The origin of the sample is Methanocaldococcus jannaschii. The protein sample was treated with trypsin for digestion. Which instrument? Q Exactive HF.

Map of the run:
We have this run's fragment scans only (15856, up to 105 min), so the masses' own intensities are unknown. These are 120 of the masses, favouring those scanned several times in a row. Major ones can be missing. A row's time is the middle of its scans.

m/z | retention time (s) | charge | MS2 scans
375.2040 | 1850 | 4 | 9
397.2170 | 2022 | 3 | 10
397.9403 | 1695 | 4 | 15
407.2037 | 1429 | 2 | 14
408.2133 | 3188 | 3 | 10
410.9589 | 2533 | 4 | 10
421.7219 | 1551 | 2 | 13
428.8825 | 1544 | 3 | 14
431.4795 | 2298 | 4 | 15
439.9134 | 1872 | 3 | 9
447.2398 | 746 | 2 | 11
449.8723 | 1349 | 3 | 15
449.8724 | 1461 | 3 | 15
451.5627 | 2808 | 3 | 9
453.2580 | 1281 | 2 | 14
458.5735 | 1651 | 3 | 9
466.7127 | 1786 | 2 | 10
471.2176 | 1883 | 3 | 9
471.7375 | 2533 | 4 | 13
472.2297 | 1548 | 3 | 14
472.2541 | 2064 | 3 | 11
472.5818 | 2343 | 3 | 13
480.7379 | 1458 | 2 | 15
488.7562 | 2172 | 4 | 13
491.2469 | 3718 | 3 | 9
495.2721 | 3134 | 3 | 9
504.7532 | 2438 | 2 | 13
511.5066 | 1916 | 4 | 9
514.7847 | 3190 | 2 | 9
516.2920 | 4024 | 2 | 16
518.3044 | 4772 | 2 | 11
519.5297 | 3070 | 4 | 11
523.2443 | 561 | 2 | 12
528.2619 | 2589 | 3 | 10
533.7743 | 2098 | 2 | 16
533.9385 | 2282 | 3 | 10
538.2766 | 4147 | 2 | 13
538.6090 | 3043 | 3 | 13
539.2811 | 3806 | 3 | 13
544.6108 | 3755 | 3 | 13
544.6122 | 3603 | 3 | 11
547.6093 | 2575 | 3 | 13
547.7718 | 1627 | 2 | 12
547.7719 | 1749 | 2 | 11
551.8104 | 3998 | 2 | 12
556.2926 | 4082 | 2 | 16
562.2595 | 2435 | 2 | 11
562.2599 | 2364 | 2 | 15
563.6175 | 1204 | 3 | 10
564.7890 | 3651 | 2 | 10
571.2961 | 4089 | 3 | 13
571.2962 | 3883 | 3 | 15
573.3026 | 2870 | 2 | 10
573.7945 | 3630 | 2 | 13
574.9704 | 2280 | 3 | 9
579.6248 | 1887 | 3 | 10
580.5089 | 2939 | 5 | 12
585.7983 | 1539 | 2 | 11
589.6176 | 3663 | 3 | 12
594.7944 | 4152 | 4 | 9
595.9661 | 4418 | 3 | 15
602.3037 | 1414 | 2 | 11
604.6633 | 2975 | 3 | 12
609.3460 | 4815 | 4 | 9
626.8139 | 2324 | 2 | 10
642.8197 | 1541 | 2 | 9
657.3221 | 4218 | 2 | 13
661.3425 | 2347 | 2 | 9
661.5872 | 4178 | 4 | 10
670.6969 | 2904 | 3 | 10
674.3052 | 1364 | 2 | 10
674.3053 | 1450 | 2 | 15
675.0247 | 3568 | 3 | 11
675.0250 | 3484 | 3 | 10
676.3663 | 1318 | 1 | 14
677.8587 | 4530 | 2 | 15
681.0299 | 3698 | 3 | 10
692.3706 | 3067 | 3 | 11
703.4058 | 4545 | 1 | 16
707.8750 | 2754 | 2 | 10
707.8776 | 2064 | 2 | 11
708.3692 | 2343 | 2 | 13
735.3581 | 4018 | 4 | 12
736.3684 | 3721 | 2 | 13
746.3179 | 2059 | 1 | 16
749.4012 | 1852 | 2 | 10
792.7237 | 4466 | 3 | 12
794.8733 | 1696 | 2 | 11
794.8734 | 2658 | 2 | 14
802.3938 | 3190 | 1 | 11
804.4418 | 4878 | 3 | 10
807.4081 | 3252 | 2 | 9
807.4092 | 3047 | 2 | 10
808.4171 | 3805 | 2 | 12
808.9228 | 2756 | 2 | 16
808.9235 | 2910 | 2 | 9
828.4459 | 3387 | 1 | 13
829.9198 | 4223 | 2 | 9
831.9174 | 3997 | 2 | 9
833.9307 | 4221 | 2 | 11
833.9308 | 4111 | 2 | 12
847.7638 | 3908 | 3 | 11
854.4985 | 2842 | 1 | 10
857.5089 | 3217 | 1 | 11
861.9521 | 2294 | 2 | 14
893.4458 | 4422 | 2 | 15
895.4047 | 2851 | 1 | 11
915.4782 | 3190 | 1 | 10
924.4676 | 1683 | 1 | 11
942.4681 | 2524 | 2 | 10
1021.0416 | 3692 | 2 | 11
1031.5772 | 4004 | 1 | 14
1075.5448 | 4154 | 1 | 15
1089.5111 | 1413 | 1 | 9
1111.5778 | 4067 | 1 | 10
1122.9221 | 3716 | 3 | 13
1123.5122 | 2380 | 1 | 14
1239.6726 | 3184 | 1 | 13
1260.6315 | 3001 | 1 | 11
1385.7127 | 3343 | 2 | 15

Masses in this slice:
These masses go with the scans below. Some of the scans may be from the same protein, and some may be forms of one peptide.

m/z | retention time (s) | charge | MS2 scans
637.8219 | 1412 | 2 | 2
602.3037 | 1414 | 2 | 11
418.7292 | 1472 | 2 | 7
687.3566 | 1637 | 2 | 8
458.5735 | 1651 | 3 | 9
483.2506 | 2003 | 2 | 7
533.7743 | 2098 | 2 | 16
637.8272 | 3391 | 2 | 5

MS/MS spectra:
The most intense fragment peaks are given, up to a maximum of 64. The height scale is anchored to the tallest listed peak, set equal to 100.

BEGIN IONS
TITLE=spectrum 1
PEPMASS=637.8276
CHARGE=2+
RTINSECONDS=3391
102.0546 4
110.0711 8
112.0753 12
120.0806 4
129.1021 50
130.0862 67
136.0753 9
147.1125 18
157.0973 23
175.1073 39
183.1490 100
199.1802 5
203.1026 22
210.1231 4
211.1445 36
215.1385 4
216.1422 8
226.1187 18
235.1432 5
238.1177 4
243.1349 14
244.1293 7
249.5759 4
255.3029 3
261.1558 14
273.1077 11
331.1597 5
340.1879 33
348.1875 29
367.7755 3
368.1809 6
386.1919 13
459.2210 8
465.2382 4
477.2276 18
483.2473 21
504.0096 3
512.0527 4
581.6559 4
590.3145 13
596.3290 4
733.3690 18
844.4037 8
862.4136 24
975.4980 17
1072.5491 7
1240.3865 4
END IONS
Peak labels:
| m/z | ion |
|---|---|
| 147.1125 | y1 +K |
| 261.1558 | y2 +N |
| 844.4037 | b7 |
| 129.1021 | y1-H2O |
| 130.0862 | y1-NH3 |
| 244.1293 | y2-NH3 |
| 102.0546 | a1 |
Best candidate: ERDVSAWLGNK
Certainty: low, 55%
Runners-up: none
Source protein: Putative alpha-amylase (MJ1611, Q59006), if the peptide is right

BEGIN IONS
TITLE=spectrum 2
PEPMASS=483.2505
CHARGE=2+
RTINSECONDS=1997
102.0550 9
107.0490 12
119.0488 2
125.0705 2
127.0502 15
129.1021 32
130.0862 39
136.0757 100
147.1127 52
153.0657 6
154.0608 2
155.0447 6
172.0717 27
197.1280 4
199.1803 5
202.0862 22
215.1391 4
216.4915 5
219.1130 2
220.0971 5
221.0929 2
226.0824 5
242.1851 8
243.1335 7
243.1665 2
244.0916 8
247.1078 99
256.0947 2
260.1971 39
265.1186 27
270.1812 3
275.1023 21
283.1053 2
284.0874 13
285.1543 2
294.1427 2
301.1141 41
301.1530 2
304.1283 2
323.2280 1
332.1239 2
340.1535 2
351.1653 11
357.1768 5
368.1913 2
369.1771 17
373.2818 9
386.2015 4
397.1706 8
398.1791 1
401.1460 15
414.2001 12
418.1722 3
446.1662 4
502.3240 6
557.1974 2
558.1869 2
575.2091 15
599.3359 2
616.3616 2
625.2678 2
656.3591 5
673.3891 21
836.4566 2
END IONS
Peak labels:
| m/z | ion |
|---|---|
| 147.1127 | y1 +K |
| 260.1971 | y2 +L |
| 373.2818 | y3 +I |
| 502.3240 | y4 +E |
| 616.3616 | y5 +N |
| 673.3891 | y6 +G |
| 836.4566 | y7 +Y |
| 129.1021 | y1-H2O |
| 130.0862 | y1-NH3 |
| 242.1851 | y2-H2O |
| 599.3359 | y5-NH3 |
| 656.3591 | y6-NH3 |
| 275.1023 | b2-H2O |
| 332.1239 | b3-H2O |
| 446.1662 | b4-H2O |
| 575.2091 | b5-H2O |
| 102.0550 | a1 |
| 265.1186 | a2 |
| 172.0717 | internal GN |
| 215.1391 | internal EI-CO |
| 221.0929 | internal YG |
| 226.0824 | internal NE-H2O |
| 243.1335 | internal EI |
| 244.0916 | internal NE |
| 283.1053 | internal GNE-H2O |
| 301.1141 | internal GNE |
| 357.1768 | internal NEI |
| 414.2001 | internal GNEI |
| 136.0757 | Imm-Y |
Best candidate: EYGNEILK
Certainty: high, 99%
Runners-up: none
Source protein: GMP synthase [glutamine-hydrolyzing] subunit A (guaAA, Q58970)

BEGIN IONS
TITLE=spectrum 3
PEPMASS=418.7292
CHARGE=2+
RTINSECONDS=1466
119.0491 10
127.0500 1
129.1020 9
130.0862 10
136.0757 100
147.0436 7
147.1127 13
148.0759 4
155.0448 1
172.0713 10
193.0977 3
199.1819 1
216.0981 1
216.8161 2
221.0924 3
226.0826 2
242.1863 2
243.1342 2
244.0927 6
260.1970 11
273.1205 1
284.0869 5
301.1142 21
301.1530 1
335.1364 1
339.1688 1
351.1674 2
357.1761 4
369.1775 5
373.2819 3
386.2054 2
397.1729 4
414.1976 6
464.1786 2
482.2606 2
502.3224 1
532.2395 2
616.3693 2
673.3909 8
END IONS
Against scan 2, the neutral mass is about 129.04 Da lighter. Shared peaks include that scan's y1, y2, y3, y4, y5 and y6.
Peak labels:
| m/z | ion |
|---|---|
| 147.1127 | y1 +K |
| 260.1970 | y2 +L |
| 373.2819 | y3 +I |
| 502.3224 | y4 +E |
| 616.3693 | y5 +N |
| 673.3909 | y6 +G |
| 221.0924 | b2 +YG |
| 335.1364 | b3 +N |
| 464.1786 | b4 +E |
| 129.1020 | y1-H2O |
| 130.0862 | y1-NH3 |
| 242.1863 | y2-H2O |
| 193.0977 | a2 |
| 172.0713 | internal GN |
| 216.0981 | internal NE-CO |
| 226.0826 | internal NE-H2O |
| 243.1342 | internal EI |
| 244.0927 | internal NE |
| 301.1142 | internal GNE |
| 339.1688 | internal NEI-H2O |
| 357.1761 | internal NEI |
| 414.1976 | internal GNEI |
| 136.0757 | Imm-Y |
Best candidate: YGNEILK
Certainty: high, 99%
Runners-up: none
Source protein: GMP synthase [glutamine-hydrolyzing] subunit A (guaAA, Q58970)

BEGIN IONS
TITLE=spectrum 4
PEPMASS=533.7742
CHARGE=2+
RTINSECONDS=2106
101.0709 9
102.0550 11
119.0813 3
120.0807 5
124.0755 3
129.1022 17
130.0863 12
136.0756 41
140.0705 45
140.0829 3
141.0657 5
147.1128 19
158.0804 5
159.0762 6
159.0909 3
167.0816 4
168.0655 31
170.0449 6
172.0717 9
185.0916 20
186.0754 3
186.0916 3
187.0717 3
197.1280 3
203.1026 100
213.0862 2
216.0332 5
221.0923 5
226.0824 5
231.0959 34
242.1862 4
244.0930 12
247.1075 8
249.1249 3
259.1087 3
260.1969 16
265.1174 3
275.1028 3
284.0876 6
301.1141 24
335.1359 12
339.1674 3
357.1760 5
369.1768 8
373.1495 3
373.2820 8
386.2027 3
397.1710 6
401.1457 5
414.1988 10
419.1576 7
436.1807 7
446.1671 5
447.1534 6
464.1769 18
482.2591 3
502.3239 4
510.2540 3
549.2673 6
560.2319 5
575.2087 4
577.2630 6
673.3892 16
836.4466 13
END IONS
Compared with scan 2, this peptide measures about 101.05 Da heavier. The peaks in common include scan 2's y1, y2, y3, y4, y6 and y7.
Peak labels:
| m/z | ion |
|---|---|
| 147.1128 | y1 +K |
| 260.1969 | y2 +L |
| 373.2820 | y3 +I |
| 502.3239 | y4 +E |
| 673.3892 | y6 +GN |
| 836.4466 | y7 +Y |
| 231.0959 | b2 +TE |
| 129.1022 | y1-H2O |
| 130.0863 | y1-NH3 |
| 242.1862 | y2-H2O |
| 213.0862 | b2-H2O |
| 203.1026 | a2 |
| 301.1141 | internal GNE |
| 335.1359 | internal YGN |
| 339.1674 | internal NEI-H2O |
| 357.1760 | internal NEI |
| 414.1988 | internal GNEI |
| 464.1769 | internal EYGN |
| 102.0550 | Imm-E |
| 136.0756 | Imm-Y |
Best candidate: TEYGNEILK
Certainty: high, 99%
Runners-up: none
Source protein: GMP synthase [glutamine-hydrolyzing] subunit A (guaAA, Q58970)

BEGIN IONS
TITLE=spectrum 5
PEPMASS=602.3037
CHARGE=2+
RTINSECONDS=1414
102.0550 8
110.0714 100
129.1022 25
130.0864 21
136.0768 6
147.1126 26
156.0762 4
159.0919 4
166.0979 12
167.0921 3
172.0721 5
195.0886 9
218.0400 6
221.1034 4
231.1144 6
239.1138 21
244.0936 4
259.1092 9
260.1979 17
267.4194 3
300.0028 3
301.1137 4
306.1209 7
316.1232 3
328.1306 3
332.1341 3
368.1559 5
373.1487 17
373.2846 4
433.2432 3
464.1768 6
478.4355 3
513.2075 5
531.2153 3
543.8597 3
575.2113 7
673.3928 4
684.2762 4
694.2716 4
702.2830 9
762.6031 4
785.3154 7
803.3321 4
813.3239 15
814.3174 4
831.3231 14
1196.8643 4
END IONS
Relative to scan 4, this peptide measures about 137.06 Da heavier. Shared peaks include scan 4's y1, y2, y3 and y6. Moved by the same mass: scan 4's b2 to 368.1559 (b3 here).
Peak labels:
| m/z | ion |
|---|---|
| 147.1126 | y1 +K |
| 260.1979 | y2 +L |
| 373.2846 | y3 +I |
| 673.3928 | y6 +GNE |
| 239.1138 | b2 +HT |
| 368.1559 | b3 +E |
| 531.2153 | b4 +Y |
| 702.2830 | b6 +GN |
| 831.3231 | b7 +E |
| 129.1022 | y1-H2O |
| 130.0864 | y1-NH3 |
| 221.1034 | b2-H2O |
| 513.2075 | b4-H2O |
| 684.2762 | b6-H2O |
| 813.3239 | b7-H2O |
| 803.3321 | a7 |
| 172.0721 | internal GN |
| 244.0936 | internal NE |
| 301.1137 | internal GNE |
| 464.1768 | internal EYGN |
| 102.0550 | Imm-E |
| 110.0714 | Imm-H |
| 136.0768 | Imm-Y |
Best candidate: HTEYGNEILK
Certainty: high, 99%
Runners-up: none
Source protein: GMP synthase [glutamine-hydrolyzing] subunit A (guaAA, Q58970)

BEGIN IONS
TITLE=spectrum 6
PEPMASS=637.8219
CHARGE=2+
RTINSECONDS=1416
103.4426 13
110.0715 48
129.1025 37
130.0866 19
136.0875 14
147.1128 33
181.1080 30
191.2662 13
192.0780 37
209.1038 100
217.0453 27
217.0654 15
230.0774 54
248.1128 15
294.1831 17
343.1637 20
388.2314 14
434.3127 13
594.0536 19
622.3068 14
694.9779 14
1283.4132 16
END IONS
Peak labels:
| m/z | ion |
|---|---|
| 147.1128 | y1 +K |
| 209.1038 | b2 +AH |
| 129.1025 | y1-H2O |
| 130.0866 | y1-NH3 |
| 181.1080 | a2 |
| 110.0715 | Imm-H |
Best candidate: AHTEYGNEILK
Certainty: low, 60%
Runners-up: none
Source protein: GMP synthase [glutamine-hydrolyzing] subunit A (guaAA, Q58970), if the peptide is right

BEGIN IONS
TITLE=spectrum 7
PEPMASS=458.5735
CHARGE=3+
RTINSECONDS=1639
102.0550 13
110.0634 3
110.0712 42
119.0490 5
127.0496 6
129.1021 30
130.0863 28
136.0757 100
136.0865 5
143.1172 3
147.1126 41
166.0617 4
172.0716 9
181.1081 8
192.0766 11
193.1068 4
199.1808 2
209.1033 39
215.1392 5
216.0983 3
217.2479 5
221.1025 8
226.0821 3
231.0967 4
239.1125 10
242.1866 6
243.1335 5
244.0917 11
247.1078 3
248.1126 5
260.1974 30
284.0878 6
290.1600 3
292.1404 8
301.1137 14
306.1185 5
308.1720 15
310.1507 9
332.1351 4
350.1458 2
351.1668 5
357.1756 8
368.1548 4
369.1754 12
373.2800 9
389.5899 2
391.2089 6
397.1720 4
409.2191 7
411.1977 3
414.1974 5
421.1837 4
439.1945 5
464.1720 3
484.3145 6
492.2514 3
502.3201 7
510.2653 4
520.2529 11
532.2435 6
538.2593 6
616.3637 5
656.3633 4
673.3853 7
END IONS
Against scan 5, the neutral mass is about 170.11 Da heavier. The peaks in common include scan 5's y1, y2, y3 and y6. Moved by the same mass: scan 5's b2 to 409.2191 (b4 here), b3 to 538.2593 (b5 here).
Peak labels:
| m/z | ion |
|---|---|
| 147.1126 | y1 +K |
| 260.1974 | y2 +L |
| 373.2800 | y3 +I |
| 502.3201 | y4 +E |
| 616.3637 | y5 +N |
| 673.3853 | y6 +G |
| 308.1720 | b3 +VAH |
| 409.2191 | b4 +T |
| 538.2593 | b5 +E |
| 351.1668 | b6^2 +Y |
| 129.1021 | y1-H2O |
| 130.0863 | y1-NH3 |
| 242.1866 | y2-H2O |
| 484.3145 | y4-H2O |
| 656.3633 | y6-NH3 |
| 290.1600 | b3-H2O |
| 391.2089 | b4-H2O |
| 520.2529 | b5-H2O |
| 143.1172 | a2 |
| 510.2653 | a5 |
| 172.0716 | internal GN |
| 181.1081 | internal AH-CO |
| 209.1033 | internal AH |
| 215.1392 | internal EI-CO |
| 216.0983 | internal NE-CO |
| 221.1025 | internal HT-H2O |
| 226.0821 | internal NE-H2O |
| 231.0967 | internal TE |
| 239.1125 | internal HT |
| 243.1335 | internal EI |
| 244.0917 | internal NE |
| 292.1404 | internal AHT-H2O |
| 301.1137 | internal GNE |
| 310.1507 | internal AHT |
| 350.1458 | internal HTE-H2O |
| 357.1756 | internal NEI |
| 368.1548 | internal HTE |
| 414.1974 | internal GNEI |
| 439.1945 | internal AHTE |
| 102.0550 | Imm-E |
| 110.0712 | Imm-H |
| 136.0757 | Imm-Y |
Best candidate: VAHTEYGNEILK
Certainty: high, 99%
Runners-up: none
Source protein: GMP synthase [glutamine-hydrolyzing] subunit A (guaAA, Q58970)

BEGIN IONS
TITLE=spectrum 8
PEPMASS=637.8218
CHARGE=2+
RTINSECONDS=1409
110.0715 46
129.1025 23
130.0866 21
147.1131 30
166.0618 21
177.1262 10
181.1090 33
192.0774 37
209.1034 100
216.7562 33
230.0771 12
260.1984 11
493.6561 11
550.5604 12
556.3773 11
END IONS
Relative to scan 7, this peptide measures about 99.07 Da lighter. Shared peaks include scan 7's y1 and y2. Moved by the same mass: that scan's b3 to 209.1034 (b2 here).
Peak labels:
| m/z | ion |
|---|---|
| 147.1131 | y1 +K |
| 260.1984 | y2 +L |
| 209.1034 | b2 +AH |
| 129.1025 | y1-H2O |
| 130.0866 | y1-NH3 |
| 181.1090 | a2 |
| 110.0715 | Imm-H |
Best candidate: AHTEYGNEILK
Certainty: fairly high, 85%
Runners-up: none
Source protein: GMP synthase [glutamine-hydrolyzing] subunit A (guaAA, Q58970)

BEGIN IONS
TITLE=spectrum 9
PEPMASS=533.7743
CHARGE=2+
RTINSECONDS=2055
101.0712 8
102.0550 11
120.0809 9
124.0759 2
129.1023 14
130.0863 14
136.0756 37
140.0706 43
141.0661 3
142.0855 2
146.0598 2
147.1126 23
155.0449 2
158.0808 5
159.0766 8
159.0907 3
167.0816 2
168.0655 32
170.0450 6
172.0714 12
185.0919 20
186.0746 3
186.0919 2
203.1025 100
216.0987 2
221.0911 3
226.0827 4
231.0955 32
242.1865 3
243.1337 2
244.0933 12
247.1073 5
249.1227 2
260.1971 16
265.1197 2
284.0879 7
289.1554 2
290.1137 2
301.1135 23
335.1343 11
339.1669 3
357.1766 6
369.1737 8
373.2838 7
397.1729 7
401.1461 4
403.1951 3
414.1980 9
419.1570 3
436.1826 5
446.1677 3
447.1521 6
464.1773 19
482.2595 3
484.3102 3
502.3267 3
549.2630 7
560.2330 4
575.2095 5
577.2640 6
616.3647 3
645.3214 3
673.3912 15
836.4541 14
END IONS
The same precursor as scan 4. Shared peaks include scan 4's b2, y1, y2, y3, y4, y6 and y7.
Peak labels:
| m/z | ion |
|---|---|
| 147.1126 | y1 +K |
| 260.1971 | y2 +L |
| 373.2838 | y3 +I |
| 502.3267 | y4 +E |
| 616.3647 | y5 +N |
| 673.3912 | y6 +G |
| 836.4541 | y7 +Y |
| 231.0955 | b2 +TE |
| 129.1023 | y1-H2O |
| 130.0863 | y1-NH3 |
| 242.1865 | y2-H2O |
| 484.3102 | y4-H2O |
| 203.1025 | a2 |
| 172.0714 | internal GN |
| 216.0987 | internal NE-CO |
| 221.0911 | internal YG |
| 226.0827 | internal NE-H2O |
| 243.1337 | internal EI |
| 244.0933 | internal NE |
| 301.1135 | internal GNE |
| 335.1343 | internal YGN |
| 339.1669 | internal NEI-H2O |
| 357.1766 | internal NEI |
| 414.1980 | internal GNEI |
| 464.1773 | internal EYGN |
| 102.0550 | Imm-E |
| 136.0756 | Imm-Y |
Best candidate: TEYGNEILK
Certainty: high, 99%
Runners-up: none
Source protein: GMP synthase [glutamine-hydrolyzing] subunit A (guaAA, Q58970)

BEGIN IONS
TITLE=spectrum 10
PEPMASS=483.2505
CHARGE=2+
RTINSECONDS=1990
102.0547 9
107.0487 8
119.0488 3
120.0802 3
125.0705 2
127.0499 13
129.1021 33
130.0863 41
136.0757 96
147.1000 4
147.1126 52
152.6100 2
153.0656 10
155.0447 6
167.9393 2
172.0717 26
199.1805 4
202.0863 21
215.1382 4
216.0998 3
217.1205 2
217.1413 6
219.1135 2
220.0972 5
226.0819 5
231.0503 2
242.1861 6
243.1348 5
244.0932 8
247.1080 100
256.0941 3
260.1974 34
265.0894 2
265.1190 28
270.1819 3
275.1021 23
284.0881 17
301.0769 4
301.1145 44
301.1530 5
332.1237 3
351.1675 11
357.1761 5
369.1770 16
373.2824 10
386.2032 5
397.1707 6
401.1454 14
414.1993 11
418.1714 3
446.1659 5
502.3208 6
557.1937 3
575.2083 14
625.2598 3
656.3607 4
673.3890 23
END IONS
The same precursor as scan 2 and at about the same time. The peaks in common include scan 2's y1, y2, y3, y4 and y6.
Peak labels:
| m/z | ion |
|---|---|
| 147.1126 | y1 +K |
| 260.1974 | y2 +L |
| 373.2824 | y3 +I |
| 502.3208 | y4 +E |
| 673.3890 | y6 +GN |
| 129.1021 | y1-H2O |
| 130.0863 | y1-NH3 |
| 242.1861 | y2-H2O |
| 656.3607 | y6-NH3 |
| 275.1021 | b2-H2O |
| 332.1237 | b3-H2O |
| 446.1659 | b4-H2O |
| 575.2083 | b5-H2O |
| 102.0547 | a1 |
| 265.1190 | a2 |
| 172.0717 | internal GN |
| 215.1382 | internal EI-CO |
| 216.0998 | internal NE-CO |
| 226.0819 | internal NE-H2O |
| 243.1348 | internal EI |
| 244.0932 | internal NE |
| 301.1145 | internal GNE |
| 357.1761 | internal NEI |
| 414.1993 | internal GNEI |
| 136.0757 | Imm-Y |
Best candidate: EYGNEILK
Certainty: high, 99%
Runners-up: none
Source protein: GMP synthase [glutamine-hydrolyzing] subunit A (guaAA, Q58970)

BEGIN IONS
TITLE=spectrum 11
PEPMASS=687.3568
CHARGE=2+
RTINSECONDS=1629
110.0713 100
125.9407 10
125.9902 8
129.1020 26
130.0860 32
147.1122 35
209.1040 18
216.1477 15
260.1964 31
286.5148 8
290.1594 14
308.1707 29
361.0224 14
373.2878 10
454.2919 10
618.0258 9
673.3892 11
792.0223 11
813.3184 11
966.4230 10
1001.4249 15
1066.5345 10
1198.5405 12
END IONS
Same neutral mass as scan 7, at another charge and at about the same time. Recurring here: scan 7's b3, y1, y2, y3 and y6.
Peak labels:
| m/z | ion |
|---|---|
| 147.1122 | y1 +K |
| 260.1964 | y2 +L |
| 373.2878 | y3 +I |
| 673.3892 | y6 +GNE |
| 1066.5345 | y9 +TEY |
| 308.1707 | b3 +VAH |
| 1001.4249 | b9 |
| 129.1020 | y1-H2O |
| 130.0860 | y1-NH3 |
| 290.1594 | b3-H2O |
| 209.1040 | internal AH |
| 110.0713 | Imm-H |
Best candidate: VAHTEYGNEILK
Certainty: fairly high, 90%
Runners-up: none
Source protein: GMP synthase [glutamine-hydrolyzing] subunit A (guaAA, Q58970)

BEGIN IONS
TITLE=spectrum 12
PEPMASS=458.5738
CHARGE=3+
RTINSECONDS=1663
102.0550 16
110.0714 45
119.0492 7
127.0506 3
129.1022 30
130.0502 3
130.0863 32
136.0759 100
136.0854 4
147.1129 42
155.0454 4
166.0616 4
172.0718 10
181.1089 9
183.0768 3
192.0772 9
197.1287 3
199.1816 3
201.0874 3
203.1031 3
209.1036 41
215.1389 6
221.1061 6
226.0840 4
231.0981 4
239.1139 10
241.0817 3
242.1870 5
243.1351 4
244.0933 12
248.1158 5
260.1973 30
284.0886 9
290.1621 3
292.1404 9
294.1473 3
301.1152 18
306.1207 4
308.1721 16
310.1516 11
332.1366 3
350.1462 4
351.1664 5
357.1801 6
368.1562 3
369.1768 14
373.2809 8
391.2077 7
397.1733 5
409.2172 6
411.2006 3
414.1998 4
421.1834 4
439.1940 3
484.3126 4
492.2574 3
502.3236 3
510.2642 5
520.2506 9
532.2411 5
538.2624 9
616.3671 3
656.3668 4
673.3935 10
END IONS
The same neutral mass as scan 11, in a different charge state. Shared peaks include scan 11's b3, y1, y2, y3 and y6.
Peak labels:
| m/z | ion |
|---|---|
| 147.1129 | y1 +K |
| 260.1973 | y2 +L |
| 373.2809 | y3 +I |
| 502.3236 | y4 +E |
| 616.3671 | y5 +N |
| 673.3935 | y6 +G |
| 308.1721 | b3 +VAH |
| 409.2172 | b4 +T |
| 538.2624 | b5 +E |
| 351.1664 | b6^2 +Y |
| 129.1022 | y1-H2O |
| 130.0863 | y1-NH3 |
| 242.1870 | y2-H2O |
| 484.3126 | y4-H2O |
| 656.3668 | y6-NH3 |
| 290.1621 | b3-H2O |
| 391.2077 | b4-H2O |
| 520.2506 | b5-H2O |
| 510.2642 | a5 |
| 172.0718 | internal GN |
| 181.1089 | internal AH-CO |
| 203.1031 | internal TE-CO |
| 209.1036 | internal AH |
| 215.1389 | internal EI-CO |
| 226.0840 | internal NE-H2O |
| 231.0981 | internal TE |
| 239.1139 | internal HT |
| 243.1351 | internal EI |
| 244.0933 | internal NE |
| 292.1404 | internal AHT-H2O |
| 301.1152 | internal GNE |
| 310.1516 | internal AHT |
| 350.1462 | internal HTE-H2O |
| 357.1801 | internal NEI |
| 368.1562 | internal HTE |
| 414.1998 | internal GNEI |
| 439.1940 | internal AHTE |
| 102.0550 | Imm-E |
| 110.0714 | Imm-H |
| 136.0759 | Imm-Y |
Best candidate: VAHTEYGNEILK
Certainty: high, 99%
Runners-up: none
Source protein: GMP synthase [glutamine-hydrolyzing] subunit A (guaAA, Q58970)

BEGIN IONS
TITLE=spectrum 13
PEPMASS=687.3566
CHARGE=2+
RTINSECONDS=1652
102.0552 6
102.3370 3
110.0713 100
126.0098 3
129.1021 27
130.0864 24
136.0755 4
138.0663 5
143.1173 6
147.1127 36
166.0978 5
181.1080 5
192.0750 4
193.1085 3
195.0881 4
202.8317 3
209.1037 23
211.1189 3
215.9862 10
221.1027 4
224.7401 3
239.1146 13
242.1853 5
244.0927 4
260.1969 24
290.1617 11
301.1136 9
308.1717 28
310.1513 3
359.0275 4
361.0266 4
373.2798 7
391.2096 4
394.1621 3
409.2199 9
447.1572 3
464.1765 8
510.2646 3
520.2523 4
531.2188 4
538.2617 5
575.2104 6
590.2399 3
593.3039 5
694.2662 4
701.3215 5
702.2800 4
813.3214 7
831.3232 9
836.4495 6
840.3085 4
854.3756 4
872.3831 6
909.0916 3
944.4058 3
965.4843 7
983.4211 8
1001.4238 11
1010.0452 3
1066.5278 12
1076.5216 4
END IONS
Same neutral mass as scan 7, at another charge and at about the same time. The peaks in common include scan 7's b3, b4, b5, y1, y2 and y3.
Peak labels:
| m/z | ion |
|---|---|
| 147.1127 | y1 +K |
| 260.1969 | y2 +L |
| 373.2798 | y3 +I |
| 836.4495 | y7 |
| 965.4843 | y8 +E |
| 1066.5278 | y9 +T |
| 308.1717 | b3 +VAH |
| 409.2199 | b4 +T |
| 538.2617 | b5 +E |
| 701.3215 | b6 +Y |
| 872.3831 | b8 +GN |
| 1001.4238 | b9 +E |
| 129.1021 | y1-H2O |
| 130.0864 | y1-NH3 |
| 242.1853 | y2-H2O |
| 593.3039 | y10-H2O^2 |
| 290.1617 | b3-H2O |
| 391.2096 | b4-H2O |
| 520.2523 | b5-H2O |
| 854.3756 | b8-H2O |
| 983.4211 | b9-H2O |
| 143.1173 | a2 |
| 510.2646 | a5 |
| 181.1080 | internal AH-CO |
| 209.1037 | internal AH |
| 211.1189 | internal HT-CO |
| 221.1027 | internal HT-H2O |
| 239.1146 | internal HT |
| 244.0927 | internal NE |
| 301.1136 | internal GNE |
| 310.1513 | internal AHT |
| 394.1621 | internal TEY |
| 464.1765 | internal EYGN |
| 531.2188 | internal HTEY |
| 102.0552 | Imm-E |
| 110.0713 | Imm-H |
| 136.0755 | Imm-Y |
Best candidate: VAHTEYGNEILK
Certainty: high, 99%
Runners-up: none
Source protein: GMP synthase [glutamine-hydrolyzing] subunit A (guaAA, Q58970)

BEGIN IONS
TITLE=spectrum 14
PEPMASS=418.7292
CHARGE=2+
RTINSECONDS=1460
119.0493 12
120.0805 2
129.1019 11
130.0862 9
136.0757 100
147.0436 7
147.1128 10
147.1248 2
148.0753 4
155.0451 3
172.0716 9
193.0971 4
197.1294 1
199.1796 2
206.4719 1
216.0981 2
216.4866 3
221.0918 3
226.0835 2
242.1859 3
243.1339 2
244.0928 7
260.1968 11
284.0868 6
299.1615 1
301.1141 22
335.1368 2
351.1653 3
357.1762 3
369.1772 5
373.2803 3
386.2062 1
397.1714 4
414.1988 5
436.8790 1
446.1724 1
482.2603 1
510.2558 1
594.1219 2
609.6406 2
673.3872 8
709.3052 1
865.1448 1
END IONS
Same precursor as scan 3 and at about the same time. Shared peaks include scan 3's b2, b3, y1, y2, y3 and y6.
Peak labels:
| m/z | ion |
|---|---|
| 147.1128 | y1 +K |
| 260.1968 | y2 +L |
| 373.2803 | y3 +I |
| 673.3872 | y6 +GNE |
| 221.0918 | b2 +YG |
| 335.1368 | b3 +N |
| 129.1019 | y1-H2O |
| 130.0862 | y1-NH3 |
| 242.1859 | y2-H2O |
| 193.0971 | a2 |
| 172.0716 | internal GN |
| 216.0981 | internal NE-CO |
| 226.0835 | internal NE-H2O |
| 243.1339 | internal EI |
| 244.0928 | internal NE |
| 301.1141 | internal GNE |
| 357.1762 | internal NEI |
| 414.1988 | internal GNEI |
| 136.0757 | Imm-Y |
Best candidate: YGNEILK
Certainty: high, 99%
Runners-up: none
Source protein: GMP synthase [glutamine-hydrolyzing] subunit A (guaAA, Q58970)

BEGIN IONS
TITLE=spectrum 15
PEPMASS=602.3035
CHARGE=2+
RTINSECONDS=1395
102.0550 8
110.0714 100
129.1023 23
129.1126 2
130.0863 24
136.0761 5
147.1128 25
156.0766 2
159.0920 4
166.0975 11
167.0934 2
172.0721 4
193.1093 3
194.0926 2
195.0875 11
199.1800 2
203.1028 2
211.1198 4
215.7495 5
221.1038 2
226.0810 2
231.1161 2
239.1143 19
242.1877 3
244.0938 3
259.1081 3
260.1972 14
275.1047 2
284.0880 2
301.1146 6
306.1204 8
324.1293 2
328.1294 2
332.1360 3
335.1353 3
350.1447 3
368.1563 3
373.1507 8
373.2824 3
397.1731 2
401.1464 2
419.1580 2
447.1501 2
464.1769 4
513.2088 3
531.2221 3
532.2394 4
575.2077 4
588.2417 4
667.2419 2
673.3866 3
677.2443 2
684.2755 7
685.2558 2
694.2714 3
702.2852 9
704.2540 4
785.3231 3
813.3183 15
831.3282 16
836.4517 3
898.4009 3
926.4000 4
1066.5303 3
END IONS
The same precursor as scan 5 and at about the same time. Shared peaks include that scan's b3, b4, b6, b7, y1, y2, y3 and y6.
Peak labels:
| m/z | ion |
|---|---|
| 147.1128 | y1 +K |
| 260.1972 | y2 +L |
| 373.2824 | y3 +I |
| 673.3866 | y6 +GNE |
| 836.4517 | y7 +Y |
| 239.1143 | b2 +HT |
| 368.1563 | b3 +E |
| 531.2221 | b4 +Y |
| 588.2417 | b5 +G |
| 702.2852 | b6 +N |
| 831.3282 | b7 +E |
| 129.1023 | y1-H2O |
| 130.0863 | y1-NH3 |
| 242.1877 | y2-H2O |
| 221.1038 | b2-H2O |
| 350.1447 | b3-H2O |
| 513.2088 | b4-H2O |
| 684.2755 | b6-H2O |
| 685.2558 | b6-NH3 |
| 813.3183 | b7-H2O |
| 926.4000 | b8-H2O |
| 211.1198 | a2 |
| 172.0721 | internal GN |
| 226.0810 | internal NE-H2O |
| 244.0938 | internal NE |
| 301.1146 | internal GNE |
| 335.1353 | internal YGN |
| 464.1769 | internal EYGN |
| 102.0550 | Imm-E |
| 110.0714 | Imm-H |
| 136.0761 | Imm-Y |
Best candidate: HTEYGNEILK
Certainty: high, 99%
Runners-up: none
Source protein: GMP synthase [glutamine-hydrolyzing] subunit A (guaAA, Q58970)

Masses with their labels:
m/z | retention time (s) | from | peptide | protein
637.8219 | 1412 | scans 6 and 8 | AHTEYGNEILK | guaAA
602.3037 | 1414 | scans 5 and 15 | HTEYGNEILK | guaAA
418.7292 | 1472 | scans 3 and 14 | YGNEILK | guaAA
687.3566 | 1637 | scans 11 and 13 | VAHTEYGNEILK | guaAA
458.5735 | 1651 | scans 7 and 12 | VAHTEYGNEILK | guaAA
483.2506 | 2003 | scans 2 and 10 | EYGNEILK | guaAA
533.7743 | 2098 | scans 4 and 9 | TEYGNEILK | guaAA
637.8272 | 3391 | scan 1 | ERDVSAWLGNK (uncertain) | MJ1611, if the peptide is right

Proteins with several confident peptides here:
- Scans 2, 3, 4, 5, 7, 8, 9, 10, 11, 12, 13, 14 and 15: 6 peptides of GMP synthase [glutamine-hydrolyzing] subunit A (guaAA, Q58970). These scans cover residues 166-177 of its 188 residues. Scan 6 may belong here too.